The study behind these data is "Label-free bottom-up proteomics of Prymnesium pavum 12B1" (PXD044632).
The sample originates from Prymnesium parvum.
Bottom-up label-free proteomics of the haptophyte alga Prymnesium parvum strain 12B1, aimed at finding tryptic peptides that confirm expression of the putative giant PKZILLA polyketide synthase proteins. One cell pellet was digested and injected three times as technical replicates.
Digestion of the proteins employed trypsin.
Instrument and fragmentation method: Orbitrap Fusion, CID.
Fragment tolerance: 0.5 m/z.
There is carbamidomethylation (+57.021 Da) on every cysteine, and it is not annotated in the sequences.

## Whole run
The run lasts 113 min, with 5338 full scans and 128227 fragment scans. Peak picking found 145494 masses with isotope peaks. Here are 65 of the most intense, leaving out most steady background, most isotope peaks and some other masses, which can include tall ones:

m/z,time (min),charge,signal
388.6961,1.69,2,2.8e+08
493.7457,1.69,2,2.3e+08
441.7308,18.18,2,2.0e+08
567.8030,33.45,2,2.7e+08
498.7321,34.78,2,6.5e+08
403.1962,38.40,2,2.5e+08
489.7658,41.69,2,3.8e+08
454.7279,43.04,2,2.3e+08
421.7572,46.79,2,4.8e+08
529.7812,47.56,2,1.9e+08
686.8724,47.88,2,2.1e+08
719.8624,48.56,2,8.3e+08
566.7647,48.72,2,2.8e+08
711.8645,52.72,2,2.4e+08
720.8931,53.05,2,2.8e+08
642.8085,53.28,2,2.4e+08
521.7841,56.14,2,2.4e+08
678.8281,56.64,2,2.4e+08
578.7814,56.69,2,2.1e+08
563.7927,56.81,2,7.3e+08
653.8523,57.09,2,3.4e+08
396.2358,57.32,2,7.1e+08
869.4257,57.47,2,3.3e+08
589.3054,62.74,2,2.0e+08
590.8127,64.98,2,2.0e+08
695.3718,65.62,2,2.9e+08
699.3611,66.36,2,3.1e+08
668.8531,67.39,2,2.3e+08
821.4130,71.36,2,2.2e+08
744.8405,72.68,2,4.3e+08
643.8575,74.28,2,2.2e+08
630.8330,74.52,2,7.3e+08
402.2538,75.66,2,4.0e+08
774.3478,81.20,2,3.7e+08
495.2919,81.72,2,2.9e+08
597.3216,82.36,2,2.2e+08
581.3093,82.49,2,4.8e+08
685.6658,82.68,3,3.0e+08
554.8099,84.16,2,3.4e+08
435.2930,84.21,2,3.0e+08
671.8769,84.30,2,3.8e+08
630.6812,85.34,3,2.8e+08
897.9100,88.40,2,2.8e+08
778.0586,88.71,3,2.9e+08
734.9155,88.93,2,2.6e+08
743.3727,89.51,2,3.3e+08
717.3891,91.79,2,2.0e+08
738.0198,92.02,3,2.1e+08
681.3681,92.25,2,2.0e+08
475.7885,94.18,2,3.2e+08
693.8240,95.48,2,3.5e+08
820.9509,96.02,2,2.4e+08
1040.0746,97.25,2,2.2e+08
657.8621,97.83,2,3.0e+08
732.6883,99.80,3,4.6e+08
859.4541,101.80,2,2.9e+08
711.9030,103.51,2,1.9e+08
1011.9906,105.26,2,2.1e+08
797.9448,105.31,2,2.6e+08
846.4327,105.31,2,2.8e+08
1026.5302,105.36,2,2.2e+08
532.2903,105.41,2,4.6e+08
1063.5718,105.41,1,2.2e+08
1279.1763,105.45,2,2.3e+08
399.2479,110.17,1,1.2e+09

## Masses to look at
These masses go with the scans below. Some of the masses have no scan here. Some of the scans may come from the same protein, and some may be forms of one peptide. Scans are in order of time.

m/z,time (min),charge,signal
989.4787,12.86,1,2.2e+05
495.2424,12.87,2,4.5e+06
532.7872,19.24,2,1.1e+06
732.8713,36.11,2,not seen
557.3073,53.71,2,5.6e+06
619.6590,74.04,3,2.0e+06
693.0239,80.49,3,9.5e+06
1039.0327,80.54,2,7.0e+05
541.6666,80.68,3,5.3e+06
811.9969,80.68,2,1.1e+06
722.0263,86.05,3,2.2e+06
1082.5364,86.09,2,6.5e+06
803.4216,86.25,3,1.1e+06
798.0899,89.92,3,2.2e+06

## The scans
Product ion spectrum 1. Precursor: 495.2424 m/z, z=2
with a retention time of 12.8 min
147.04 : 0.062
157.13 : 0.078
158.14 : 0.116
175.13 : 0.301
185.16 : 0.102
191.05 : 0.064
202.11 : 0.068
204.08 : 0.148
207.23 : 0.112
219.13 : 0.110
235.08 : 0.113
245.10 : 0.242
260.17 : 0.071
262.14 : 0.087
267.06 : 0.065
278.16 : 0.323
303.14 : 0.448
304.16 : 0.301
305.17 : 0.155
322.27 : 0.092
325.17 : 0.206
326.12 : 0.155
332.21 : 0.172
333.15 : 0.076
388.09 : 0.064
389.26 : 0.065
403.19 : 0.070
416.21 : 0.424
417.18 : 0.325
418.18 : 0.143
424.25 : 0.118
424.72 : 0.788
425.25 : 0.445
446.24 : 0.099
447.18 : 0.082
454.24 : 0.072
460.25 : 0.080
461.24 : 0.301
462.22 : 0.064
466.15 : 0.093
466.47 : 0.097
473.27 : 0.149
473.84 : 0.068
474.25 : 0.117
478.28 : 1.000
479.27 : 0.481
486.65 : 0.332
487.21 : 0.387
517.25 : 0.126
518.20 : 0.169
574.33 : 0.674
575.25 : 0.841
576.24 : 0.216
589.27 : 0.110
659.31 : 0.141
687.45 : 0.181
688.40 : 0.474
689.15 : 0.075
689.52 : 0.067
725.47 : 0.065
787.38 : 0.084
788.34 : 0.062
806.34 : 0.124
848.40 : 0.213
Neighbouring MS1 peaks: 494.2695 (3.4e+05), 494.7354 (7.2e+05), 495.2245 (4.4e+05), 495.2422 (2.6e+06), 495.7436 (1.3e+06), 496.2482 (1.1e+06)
Explained peaks:
y1	147.04
y2	204.08
y4	332.21
y5	446.24
y6	517.25
y7	574.33
y8	687.45
y9^2	424.25
b3	303.14
b4	416.21
b5	473.27
a4	388.09
precursor-H2O^2	486.65
precursor-NH3^2	487.21
Likeliest peptide: AACIGANGAGK, probability 0.99

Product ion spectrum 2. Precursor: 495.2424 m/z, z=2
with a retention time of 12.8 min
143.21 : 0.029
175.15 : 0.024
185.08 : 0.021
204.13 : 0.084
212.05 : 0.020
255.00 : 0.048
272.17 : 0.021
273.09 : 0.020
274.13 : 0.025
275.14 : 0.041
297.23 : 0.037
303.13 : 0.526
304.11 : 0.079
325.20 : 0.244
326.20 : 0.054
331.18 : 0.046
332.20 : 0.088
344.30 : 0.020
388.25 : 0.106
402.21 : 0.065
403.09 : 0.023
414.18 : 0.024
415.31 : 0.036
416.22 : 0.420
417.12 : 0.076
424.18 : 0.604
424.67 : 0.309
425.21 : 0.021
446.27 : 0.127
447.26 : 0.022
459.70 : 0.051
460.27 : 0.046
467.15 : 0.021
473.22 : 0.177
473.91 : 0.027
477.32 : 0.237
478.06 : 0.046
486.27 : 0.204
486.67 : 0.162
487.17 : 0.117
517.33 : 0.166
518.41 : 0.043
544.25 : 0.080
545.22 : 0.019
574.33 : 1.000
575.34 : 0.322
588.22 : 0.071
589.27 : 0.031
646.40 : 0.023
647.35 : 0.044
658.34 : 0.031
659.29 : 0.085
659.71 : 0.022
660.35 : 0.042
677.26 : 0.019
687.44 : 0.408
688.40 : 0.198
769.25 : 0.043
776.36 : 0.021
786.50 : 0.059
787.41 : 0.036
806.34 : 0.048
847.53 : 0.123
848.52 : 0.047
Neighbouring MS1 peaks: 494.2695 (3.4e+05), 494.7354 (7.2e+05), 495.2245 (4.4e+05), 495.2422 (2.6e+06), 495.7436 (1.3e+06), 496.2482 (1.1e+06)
Same precursor as scan 1 and at about the same time. Recurring here: scan 1's b5, y2, y4, y5, y6, y7, y8 and y9^2.
Explained peaks:
y2	204.13
y4	332.20
y5	446.27
y6	517.33
y7	574.33
y8	687.44
y9	847.53
y9^2	424.18
b2	143.21
b3	303.13
b4	416.22
b5	473.22
b6	544.25
b7	658.34
b9	786.50
a4	388.25
precursor-H2O^2	486.27
b4 iso1	417.12
y5 iso1	447.26
y6 iso1	518.41
b6 iso1	545.22
y7 iso1	575.34
y8 iso1	688.40
b9 iso1	787.41
y9 iso1	848.52
Likeliest peptide: AACIGANGAGK, probability 0.99

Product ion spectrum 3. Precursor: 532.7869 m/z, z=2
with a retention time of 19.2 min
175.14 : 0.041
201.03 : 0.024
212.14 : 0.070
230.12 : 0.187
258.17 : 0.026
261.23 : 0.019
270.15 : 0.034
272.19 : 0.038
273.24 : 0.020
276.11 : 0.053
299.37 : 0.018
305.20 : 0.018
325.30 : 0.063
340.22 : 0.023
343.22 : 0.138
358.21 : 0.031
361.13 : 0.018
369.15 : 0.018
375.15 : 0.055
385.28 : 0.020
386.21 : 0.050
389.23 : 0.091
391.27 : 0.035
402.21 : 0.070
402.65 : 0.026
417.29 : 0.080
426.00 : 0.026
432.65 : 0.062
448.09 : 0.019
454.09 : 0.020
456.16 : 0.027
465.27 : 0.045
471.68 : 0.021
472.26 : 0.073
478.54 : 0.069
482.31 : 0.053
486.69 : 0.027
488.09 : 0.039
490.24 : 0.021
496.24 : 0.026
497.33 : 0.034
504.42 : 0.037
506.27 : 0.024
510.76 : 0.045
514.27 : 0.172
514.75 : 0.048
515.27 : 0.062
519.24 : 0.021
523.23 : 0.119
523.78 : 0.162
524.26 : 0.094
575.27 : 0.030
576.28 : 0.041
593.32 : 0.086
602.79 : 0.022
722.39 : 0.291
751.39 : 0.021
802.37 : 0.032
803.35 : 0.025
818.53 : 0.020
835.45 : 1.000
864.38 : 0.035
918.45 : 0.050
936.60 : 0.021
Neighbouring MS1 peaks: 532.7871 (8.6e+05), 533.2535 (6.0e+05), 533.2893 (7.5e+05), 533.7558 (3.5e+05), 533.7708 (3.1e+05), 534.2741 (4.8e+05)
Explained peaks:
y4	465.27
y5	593.32
y6	722.39
y7	835.45
y8^2	482.31
b2	230.12
b3	343.22
b4	472.26
b8	918.45
y5-H2O	575.27
y5-NH3	576.28
b2-H2O	212.14
b3-H2O	325.30
precursor-H2O^2	523.78
Likeliest peptide: TKLEQNGFK, probability 0.99

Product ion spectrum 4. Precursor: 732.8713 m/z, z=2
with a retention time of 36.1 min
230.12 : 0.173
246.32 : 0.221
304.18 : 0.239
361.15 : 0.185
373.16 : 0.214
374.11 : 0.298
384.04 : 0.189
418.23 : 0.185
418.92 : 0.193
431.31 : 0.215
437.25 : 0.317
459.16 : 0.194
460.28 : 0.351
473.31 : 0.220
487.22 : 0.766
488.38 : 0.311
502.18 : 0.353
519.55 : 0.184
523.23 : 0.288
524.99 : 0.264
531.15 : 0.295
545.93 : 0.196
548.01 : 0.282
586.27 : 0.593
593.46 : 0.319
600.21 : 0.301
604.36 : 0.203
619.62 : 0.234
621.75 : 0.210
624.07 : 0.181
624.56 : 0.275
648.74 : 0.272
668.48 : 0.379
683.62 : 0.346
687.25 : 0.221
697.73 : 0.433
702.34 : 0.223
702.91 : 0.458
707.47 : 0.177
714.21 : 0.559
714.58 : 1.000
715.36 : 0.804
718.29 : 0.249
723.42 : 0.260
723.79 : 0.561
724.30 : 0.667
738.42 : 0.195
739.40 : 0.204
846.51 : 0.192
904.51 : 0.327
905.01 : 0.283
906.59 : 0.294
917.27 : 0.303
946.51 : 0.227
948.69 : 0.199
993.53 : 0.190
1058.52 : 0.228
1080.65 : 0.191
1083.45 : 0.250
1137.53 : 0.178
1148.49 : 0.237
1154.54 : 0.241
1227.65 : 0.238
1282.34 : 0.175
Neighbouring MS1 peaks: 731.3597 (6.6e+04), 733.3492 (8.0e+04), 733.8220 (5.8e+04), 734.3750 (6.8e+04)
Explained peaks:
y4	418.23
y8	718.29
y9	846.51
y10	917.27
y10^2	459.16
y12	1137.53
y14^2	697.73
b5	548.01
b12	1148.49
b5-NH3	531.15
precursor-H2O^2	723.79
Likeliest peptide: AQQGYAQASAATVAK, probability 0.98

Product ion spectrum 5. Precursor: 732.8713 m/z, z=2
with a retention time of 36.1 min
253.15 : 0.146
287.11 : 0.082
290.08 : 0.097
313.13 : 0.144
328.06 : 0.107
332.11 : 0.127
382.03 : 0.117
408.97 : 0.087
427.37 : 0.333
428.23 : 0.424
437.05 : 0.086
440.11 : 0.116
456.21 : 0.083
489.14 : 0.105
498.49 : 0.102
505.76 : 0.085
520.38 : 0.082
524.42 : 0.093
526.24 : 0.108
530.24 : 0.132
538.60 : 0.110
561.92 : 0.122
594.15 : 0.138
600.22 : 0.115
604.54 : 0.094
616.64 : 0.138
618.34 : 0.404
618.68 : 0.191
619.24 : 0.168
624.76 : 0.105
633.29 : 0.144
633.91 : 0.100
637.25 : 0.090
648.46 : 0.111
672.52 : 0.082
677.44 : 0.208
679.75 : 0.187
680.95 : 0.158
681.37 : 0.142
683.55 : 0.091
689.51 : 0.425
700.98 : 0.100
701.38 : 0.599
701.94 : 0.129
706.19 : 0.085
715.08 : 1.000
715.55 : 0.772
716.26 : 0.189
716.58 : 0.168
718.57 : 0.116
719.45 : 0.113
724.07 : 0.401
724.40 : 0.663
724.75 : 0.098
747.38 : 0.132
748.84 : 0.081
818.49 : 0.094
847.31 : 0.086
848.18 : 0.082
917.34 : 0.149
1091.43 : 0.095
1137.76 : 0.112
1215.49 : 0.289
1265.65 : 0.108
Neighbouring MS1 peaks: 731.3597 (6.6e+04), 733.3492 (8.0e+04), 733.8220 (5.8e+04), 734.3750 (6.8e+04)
Explained peaks:
y5	489.14
y8	718.57
y10	917.34
y13	1265.65
y13^2	633.29
b3	328.06
b7	747.38
b8	818.49
y8-NH3	701.38
b5-H2O	530.24
precursor-H2O^2	724.07
Likeliest peptide: AQQGYAQASAATVAK, probability 0.99

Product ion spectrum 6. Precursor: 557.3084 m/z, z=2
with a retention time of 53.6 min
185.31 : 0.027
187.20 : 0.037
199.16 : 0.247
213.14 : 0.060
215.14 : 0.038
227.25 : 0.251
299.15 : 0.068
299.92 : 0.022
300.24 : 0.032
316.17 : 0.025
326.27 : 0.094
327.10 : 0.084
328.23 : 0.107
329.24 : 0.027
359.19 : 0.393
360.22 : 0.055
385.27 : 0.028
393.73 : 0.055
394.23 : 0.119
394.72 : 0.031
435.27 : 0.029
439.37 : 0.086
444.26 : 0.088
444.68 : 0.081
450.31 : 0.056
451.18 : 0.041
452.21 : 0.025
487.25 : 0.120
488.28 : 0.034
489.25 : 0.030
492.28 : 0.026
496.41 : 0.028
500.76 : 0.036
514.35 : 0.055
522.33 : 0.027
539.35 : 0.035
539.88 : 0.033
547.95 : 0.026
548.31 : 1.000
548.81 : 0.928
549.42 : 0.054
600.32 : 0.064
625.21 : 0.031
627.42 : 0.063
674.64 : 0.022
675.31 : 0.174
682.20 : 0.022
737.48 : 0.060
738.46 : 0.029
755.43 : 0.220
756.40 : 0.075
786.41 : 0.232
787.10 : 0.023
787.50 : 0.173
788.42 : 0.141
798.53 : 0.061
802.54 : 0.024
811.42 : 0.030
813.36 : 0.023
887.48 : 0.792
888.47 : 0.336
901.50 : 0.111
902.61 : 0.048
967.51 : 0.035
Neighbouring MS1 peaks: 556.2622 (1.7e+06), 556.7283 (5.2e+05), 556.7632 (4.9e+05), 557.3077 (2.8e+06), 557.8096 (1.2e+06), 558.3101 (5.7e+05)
Explained peaks:
y3	359.19
y4	487.25
y5	600.32
y7	786.41
y7^2	393.73
y8	887.48
y8^2	444.26
y9^2	500.76
b2	227.25
b3	328.23
b4	385.27
b5	514.35
b6	627.42
b7	755.43
b9	967.51
b7-H2O	737.48
a2	199.16
precursor-H2O^2	548.31
y3 iso1	360.22
y4 iso1	488.28
b7 iso1	756.40
y8 iso1	888.47
Likeliest peptide: LLTGELQPDK, probability 0.99

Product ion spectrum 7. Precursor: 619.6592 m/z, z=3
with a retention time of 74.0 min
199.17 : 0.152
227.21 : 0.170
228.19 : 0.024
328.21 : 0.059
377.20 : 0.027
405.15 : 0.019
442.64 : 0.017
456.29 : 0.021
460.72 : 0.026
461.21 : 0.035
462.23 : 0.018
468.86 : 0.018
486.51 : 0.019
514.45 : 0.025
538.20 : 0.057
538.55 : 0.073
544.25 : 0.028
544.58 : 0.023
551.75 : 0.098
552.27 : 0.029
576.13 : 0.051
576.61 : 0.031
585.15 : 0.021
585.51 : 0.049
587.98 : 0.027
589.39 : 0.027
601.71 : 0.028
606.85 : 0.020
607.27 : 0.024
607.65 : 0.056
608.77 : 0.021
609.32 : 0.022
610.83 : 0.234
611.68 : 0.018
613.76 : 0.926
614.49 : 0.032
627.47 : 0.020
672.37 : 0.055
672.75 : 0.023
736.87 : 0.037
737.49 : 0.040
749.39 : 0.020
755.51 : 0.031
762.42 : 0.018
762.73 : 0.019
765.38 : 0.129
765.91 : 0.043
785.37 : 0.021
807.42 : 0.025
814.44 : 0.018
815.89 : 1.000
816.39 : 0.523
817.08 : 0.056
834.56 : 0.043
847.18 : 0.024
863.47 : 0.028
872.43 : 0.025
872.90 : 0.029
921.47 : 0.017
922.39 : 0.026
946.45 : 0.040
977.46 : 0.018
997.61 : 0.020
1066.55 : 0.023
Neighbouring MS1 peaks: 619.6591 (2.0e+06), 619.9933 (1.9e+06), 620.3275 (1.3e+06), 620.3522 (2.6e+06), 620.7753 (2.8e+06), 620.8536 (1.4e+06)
Relative to scan 6, the neutral mass is about 743.35 Da heavier. Recurring here: that scan's b2, b3, b5 and b7. Moved by the same mass, divided by the ion's charge: that scan's y7^2 to 765.38 (y14^2 here), y8^2 to 815.89 (y15^2 here).
Explained peaks:
y10^2	551.75
y12^2	672.37
y13^2	736.87
y14^2	765.38
y15^2	815.89
b2	227.21
b3	328.21
b5	514.45
b7	755.51
a2	199.17
precursor-H2O^3	613.76
Likeliest peptide: LLTGELQPDKGSGEVWK, probability 0.99

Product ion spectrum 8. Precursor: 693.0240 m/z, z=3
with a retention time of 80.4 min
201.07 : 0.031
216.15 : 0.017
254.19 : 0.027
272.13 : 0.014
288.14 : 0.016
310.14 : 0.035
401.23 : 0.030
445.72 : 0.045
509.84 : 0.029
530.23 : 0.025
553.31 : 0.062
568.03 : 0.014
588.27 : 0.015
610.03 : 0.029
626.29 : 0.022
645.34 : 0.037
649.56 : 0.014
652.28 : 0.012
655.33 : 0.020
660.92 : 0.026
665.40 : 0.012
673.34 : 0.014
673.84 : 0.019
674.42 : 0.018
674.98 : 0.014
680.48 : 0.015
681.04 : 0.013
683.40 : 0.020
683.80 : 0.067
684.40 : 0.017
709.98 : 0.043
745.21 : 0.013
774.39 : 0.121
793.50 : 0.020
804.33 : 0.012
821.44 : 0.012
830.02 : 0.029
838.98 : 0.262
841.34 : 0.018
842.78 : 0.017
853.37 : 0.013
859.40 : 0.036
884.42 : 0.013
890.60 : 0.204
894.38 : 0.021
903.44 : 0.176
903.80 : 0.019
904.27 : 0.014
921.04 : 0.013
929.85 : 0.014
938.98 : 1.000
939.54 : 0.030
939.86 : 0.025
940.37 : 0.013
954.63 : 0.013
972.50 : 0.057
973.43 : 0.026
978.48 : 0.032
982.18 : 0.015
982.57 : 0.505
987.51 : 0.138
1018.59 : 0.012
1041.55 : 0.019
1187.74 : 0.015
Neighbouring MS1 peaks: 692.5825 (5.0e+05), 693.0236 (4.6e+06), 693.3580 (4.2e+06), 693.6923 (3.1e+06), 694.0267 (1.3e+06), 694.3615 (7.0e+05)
Explained peaks:
y2	310.14
y7	890.60
y7^2	445.72
y8^2	509.84
y9^2	553.31
y10^2	610.03
y11^2	645.34
y12^2	709.98
y13^2	774.39
y14^2	838.98
y15^2	903.44
y16^2	938.98
y17^2	982.57
b2	201.07
b4	401.23
b5	530.23
b8	859.40
b9	972.50
y14-H2O^2	830.02
b3-H2O	254.19
b9 iso1	973.43
Likeliest peptide: LSAEEEEAISKPIQIEYK, probability 0.99

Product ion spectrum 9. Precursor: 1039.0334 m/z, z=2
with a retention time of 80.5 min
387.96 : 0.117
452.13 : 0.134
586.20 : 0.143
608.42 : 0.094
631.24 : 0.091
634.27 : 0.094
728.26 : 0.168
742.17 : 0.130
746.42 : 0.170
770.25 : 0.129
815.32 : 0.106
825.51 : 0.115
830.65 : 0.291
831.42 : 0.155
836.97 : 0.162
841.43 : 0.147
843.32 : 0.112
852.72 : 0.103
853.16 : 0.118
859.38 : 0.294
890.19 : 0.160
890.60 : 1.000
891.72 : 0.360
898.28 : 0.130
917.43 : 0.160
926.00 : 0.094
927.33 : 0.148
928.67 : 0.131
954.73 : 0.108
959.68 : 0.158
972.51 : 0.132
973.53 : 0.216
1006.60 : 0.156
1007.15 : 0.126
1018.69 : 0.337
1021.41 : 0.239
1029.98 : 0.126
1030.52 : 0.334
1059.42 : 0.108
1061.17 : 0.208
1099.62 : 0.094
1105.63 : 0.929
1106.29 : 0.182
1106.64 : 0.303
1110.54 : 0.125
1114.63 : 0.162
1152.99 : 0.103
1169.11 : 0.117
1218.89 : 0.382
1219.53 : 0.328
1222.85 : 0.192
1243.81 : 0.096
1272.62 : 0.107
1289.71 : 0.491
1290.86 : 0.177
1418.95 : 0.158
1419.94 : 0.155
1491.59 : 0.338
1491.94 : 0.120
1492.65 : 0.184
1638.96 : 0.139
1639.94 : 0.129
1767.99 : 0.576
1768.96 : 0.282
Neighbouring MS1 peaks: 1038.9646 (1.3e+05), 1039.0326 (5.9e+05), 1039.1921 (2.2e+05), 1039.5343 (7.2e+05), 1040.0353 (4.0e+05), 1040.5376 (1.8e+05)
The same neutral mass as scan 8, at another charge and at about the same time. Recurring here: scan 8's b8, b9 and y7.
Explained peaks:
y7	890.60
y8	1018.69
y9	1105.63
y10	1218.89
y11	1289.71
y12	1418.95
b8	859.38
b9	972.51
b10	1059.42
b15	1638.96
b16	1767.99
b7-H2O	770.25
b8-H2O	841.43
a6	631.24
precursor-H2O^2	1030.52
y7 iso1	891.72
y11 iso1	1290.86
y12 iso1	1419.94
b15 iso1	1639.94
b16 iso1	1768.96
Likeliest peptide: LSAEEEEAISKPIQIEYK, probability 0.90

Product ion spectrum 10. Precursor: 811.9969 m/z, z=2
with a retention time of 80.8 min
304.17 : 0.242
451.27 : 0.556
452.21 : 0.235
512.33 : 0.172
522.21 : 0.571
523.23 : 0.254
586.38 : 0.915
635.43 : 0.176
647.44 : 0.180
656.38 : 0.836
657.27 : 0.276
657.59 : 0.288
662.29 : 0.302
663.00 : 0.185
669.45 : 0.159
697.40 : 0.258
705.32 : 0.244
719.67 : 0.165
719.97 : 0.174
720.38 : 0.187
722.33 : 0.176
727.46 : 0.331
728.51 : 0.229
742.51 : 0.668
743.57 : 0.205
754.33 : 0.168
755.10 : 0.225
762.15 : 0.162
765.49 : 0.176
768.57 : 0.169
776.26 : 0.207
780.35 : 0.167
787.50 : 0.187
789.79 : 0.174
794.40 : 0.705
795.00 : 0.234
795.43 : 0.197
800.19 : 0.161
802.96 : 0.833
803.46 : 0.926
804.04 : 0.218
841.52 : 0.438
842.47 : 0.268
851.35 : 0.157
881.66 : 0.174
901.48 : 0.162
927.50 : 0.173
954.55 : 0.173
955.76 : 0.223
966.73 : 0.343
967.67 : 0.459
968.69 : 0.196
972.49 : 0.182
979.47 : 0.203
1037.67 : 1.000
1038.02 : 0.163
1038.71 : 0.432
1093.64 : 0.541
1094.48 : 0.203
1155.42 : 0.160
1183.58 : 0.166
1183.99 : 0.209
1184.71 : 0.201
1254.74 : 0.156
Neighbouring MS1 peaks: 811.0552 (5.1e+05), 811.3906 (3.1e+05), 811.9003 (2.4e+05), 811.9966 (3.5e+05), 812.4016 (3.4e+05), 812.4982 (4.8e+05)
Explained peaks:
y5	586.38
y6	742.51
y7	841.52
y8	954.55
y10	1183.58
y11	1254.74
y13^2	719.97
b7	669.45
b9	881.66
b10	1037.67
b8-NH3	765.49
precursor-H2O^2	802.96
y6 iso1	743.57
y7 iso1	842.47
Likeliest peptide: IAALATQLVRPLTQK, probability 0.99

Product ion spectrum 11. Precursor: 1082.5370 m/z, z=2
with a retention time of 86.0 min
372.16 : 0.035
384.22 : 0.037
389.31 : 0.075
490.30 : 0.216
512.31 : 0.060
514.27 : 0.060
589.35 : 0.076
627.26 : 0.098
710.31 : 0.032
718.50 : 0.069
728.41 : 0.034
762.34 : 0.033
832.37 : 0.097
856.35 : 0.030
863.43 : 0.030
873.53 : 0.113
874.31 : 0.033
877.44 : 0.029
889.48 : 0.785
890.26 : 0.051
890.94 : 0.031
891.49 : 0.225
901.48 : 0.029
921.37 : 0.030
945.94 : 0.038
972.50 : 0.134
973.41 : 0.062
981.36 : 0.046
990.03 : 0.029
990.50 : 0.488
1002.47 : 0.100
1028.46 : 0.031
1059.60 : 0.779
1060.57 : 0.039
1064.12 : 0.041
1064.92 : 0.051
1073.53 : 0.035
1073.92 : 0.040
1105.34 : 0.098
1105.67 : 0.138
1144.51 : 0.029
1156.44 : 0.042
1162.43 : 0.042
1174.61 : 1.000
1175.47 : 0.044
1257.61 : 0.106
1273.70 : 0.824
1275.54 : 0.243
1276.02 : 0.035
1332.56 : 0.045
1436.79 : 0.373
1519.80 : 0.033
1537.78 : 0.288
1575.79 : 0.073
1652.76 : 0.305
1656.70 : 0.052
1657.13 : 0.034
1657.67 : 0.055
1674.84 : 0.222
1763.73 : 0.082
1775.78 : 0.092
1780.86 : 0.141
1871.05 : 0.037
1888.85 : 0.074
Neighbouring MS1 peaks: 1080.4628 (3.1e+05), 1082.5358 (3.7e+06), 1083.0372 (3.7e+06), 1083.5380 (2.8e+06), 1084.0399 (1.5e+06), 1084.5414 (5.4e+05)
Explained peaks:
y3	389.31
y4	490.30
y5	589.35
y6	718.50
y7	832.37
y8	889.48
y9	1002.47
y10	1059.60
y11	1174.61
y12	1273.70
y13	1436.79
y14	1537.78
y15	1652.76
y16	1780.86
y16^2	890.94
b4	384.22
b5	512.31
b6	627.26
b7	728.41
b8	891.49
b9	990.50
b10	1105.67
b11	1162.43
b12	1275.54
b13	1332.56
b15	1575.79
b16	1674.84
b17	1775.78
b18	1888.85
y3-NH3	372.16
y14-H2O	1519.80
y16-NH3	1763.73
b7-H2O	710.31
b8-H2O	873.53
b9-H2O	972.50
b11-H2O	1144.51
b12-H2O	1257.61
b16-H2O	1656.70
b18-H2O	1871.05
a8	863.43
precursor-H2O^2	1073.53
y10 iso1	1060.57
y11 iso1	1175.47
Likeliest peptide: LAAQQDTYVDGLGNEVTLEK, probability 0.99

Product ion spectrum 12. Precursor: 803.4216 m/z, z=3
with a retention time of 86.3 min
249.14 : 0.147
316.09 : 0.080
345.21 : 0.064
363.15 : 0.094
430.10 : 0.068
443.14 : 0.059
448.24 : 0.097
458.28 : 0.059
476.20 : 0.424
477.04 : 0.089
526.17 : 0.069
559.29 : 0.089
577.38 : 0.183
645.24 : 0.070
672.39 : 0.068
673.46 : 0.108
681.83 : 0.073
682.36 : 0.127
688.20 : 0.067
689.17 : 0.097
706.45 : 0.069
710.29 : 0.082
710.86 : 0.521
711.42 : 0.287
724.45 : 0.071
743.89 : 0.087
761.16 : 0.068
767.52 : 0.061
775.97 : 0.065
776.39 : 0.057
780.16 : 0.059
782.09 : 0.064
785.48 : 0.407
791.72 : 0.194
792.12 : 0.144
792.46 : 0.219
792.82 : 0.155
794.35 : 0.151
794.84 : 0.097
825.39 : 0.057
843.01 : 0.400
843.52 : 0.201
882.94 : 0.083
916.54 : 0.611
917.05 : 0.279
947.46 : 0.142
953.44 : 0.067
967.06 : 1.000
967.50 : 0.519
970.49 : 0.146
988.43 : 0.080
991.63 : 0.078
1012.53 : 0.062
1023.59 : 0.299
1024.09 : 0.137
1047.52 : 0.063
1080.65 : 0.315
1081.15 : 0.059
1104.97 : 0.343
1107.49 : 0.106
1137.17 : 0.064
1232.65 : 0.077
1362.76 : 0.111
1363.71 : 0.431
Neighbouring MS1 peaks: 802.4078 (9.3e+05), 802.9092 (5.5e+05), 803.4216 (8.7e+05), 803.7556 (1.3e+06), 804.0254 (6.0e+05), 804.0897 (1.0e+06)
Explained peaks:
y14^2	710.86
y15^2	792.46
y16^2	843.01
y17^2	916.54
y18^2	967.06
y18^3	645.24
y19^2	1023.59
y20^2	1080.65
b2	249.14
b3	363.15
b4	476.20
b5	577.38
b6	724.45
b7	825.39
b8	988.43
b3-H2O	345.21
b4-H2O	458.28
b5-H2O	559.29
b6-H2O	706.45
a4	448.24
y9 or b8-H2O	970.49
b4 iso1	477.04
Likeliest peptide: M(ox)TNITFTYPGAPKPQLTGVTVR, probability 0.90

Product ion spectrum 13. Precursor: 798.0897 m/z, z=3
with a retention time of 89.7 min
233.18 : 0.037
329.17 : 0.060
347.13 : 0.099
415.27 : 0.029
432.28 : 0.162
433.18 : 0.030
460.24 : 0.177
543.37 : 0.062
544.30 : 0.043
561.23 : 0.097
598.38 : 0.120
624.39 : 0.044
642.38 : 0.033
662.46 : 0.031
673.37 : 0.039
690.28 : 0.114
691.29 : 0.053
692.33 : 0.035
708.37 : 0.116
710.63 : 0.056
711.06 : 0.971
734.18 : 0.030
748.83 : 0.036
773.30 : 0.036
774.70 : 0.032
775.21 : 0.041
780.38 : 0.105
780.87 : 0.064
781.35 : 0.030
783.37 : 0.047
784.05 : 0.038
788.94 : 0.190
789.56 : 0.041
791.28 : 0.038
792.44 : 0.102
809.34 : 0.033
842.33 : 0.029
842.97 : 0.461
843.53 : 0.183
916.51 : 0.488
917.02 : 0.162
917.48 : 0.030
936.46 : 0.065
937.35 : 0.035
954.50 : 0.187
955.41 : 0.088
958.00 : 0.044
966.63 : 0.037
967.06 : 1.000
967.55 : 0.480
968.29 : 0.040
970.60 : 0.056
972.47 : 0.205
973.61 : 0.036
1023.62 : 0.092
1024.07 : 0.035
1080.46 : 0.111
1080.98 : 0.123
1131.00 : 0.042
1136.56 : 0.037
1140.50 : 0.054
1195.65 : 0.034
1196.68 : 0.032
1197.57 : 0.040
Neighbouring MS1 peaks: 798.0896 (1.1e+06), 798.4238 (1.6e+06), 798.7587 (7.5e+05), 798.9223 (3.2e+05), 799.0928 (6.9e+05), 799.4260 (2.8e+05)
Relative to scan 12, this peptide measures about 16.00 Da lighter. Recurring here: scan 12's y14^2, y16^2, y17^2, y18^2, y19^2 and y20^2. Moved by the same mass: that scan's b2 to 233.18, b3 to 347.13, b4 to 460.24, b5 to 561.23, b6 to 708.37.
Explained peaks:
y9	970.60
y11	1195.65
y11^2	598.38
y13^2	662.46
y14^2	711.06
y16^2	842.97
y17^2	916.51
y18^2	967.06
y19^2	1023.62
y20^2	1080.98
b2	233.18
b3	347.13
b4	460.24
b5	561.23
b6	708.37
b7	809.34
b8	972.47
b11	1197.57
b3-H2O	329.17
b6-H2O	690.28
b8-H2O	954.50
a4	432.28
b8 iso1	973.61
Likeliest peptide: MTNITFTYPGAPKPQLTGVTVR, probability 0.98

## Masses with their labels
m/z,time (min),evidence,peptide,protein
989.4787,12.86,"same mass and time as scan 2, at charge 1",AACIGANGAGK,ABC transporter domain-containing protein (A0AB34J0P1)
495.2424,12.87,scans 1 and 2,AACIGANGAGK,ABC transporter domain-containing protein (A0AB34J0P1)
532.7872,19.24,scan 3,TKLEQNGFK,ABC transporter domain-containing protein (A0AB34J0P1)
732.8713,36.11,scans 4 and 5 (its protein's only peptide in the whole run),AQQGYAQASAATVAK,tRNA-uridine aminocarboxypropyltransferase (A0AB34ICH2) (rests on one peptide)
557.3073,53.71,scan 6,LLTGELQPDK,ABC transporter domain-containing protein (A0AB34J0P1)
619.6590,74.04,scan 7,LLTGELQPDKGSGEVWK,ABC transporter domain-containing protein (A0AB34J0P1)
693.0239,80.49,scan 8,LSAEEEEAISKPIQIEYK,ABC transporter domain-containing protein (A0AB34J0P1)
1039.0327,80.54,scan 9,LSAEEEEAISKPIQIEYK,ABC transporter domain-containing protein (A0AB34J0P1)
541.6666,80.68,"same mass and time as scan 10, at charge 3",IAALATQLVRPLTQK,ABC transporter domain-containing protein (A0AB34J0P1)
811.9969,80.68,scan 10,IAALATQLVRPLTQK,ABC transporter domain-containing protein (A0AB34J0P1)
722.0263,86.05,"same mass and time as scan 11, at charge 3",LAAQQDTYVDGLGNEVTLEK,ABC transporter domain-containing protein (A0AB34J0P1)
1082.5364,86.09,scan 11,LAAQQDTYVDGLGNEVTLEK,ABC transporter domain-containing protein (A0AB34J0P1)
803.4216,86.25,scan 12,M(ox)TNITFTYPGAPKPQLTGVTVR,ABC transporter domain-containing protein (A0AB34J0P1)
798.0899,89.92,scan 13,MTNITFTYPGAPKPQLTGVTVR,ABC transporter domain-containing protein (A0AB34J0P1)

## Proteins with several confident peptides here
- Scans 1, 2, 3, 6, 7, 8, 9, 10, 11, 12 and 13: 8 peptides of ABC transporter domain-containing protein (AB1Y20_005877, A0AB34J0P1). These scans cover residues 663-684, 691-701, 707-723, 772-789, 835-843, 853-867 and 984-1003 of its 1047 residues.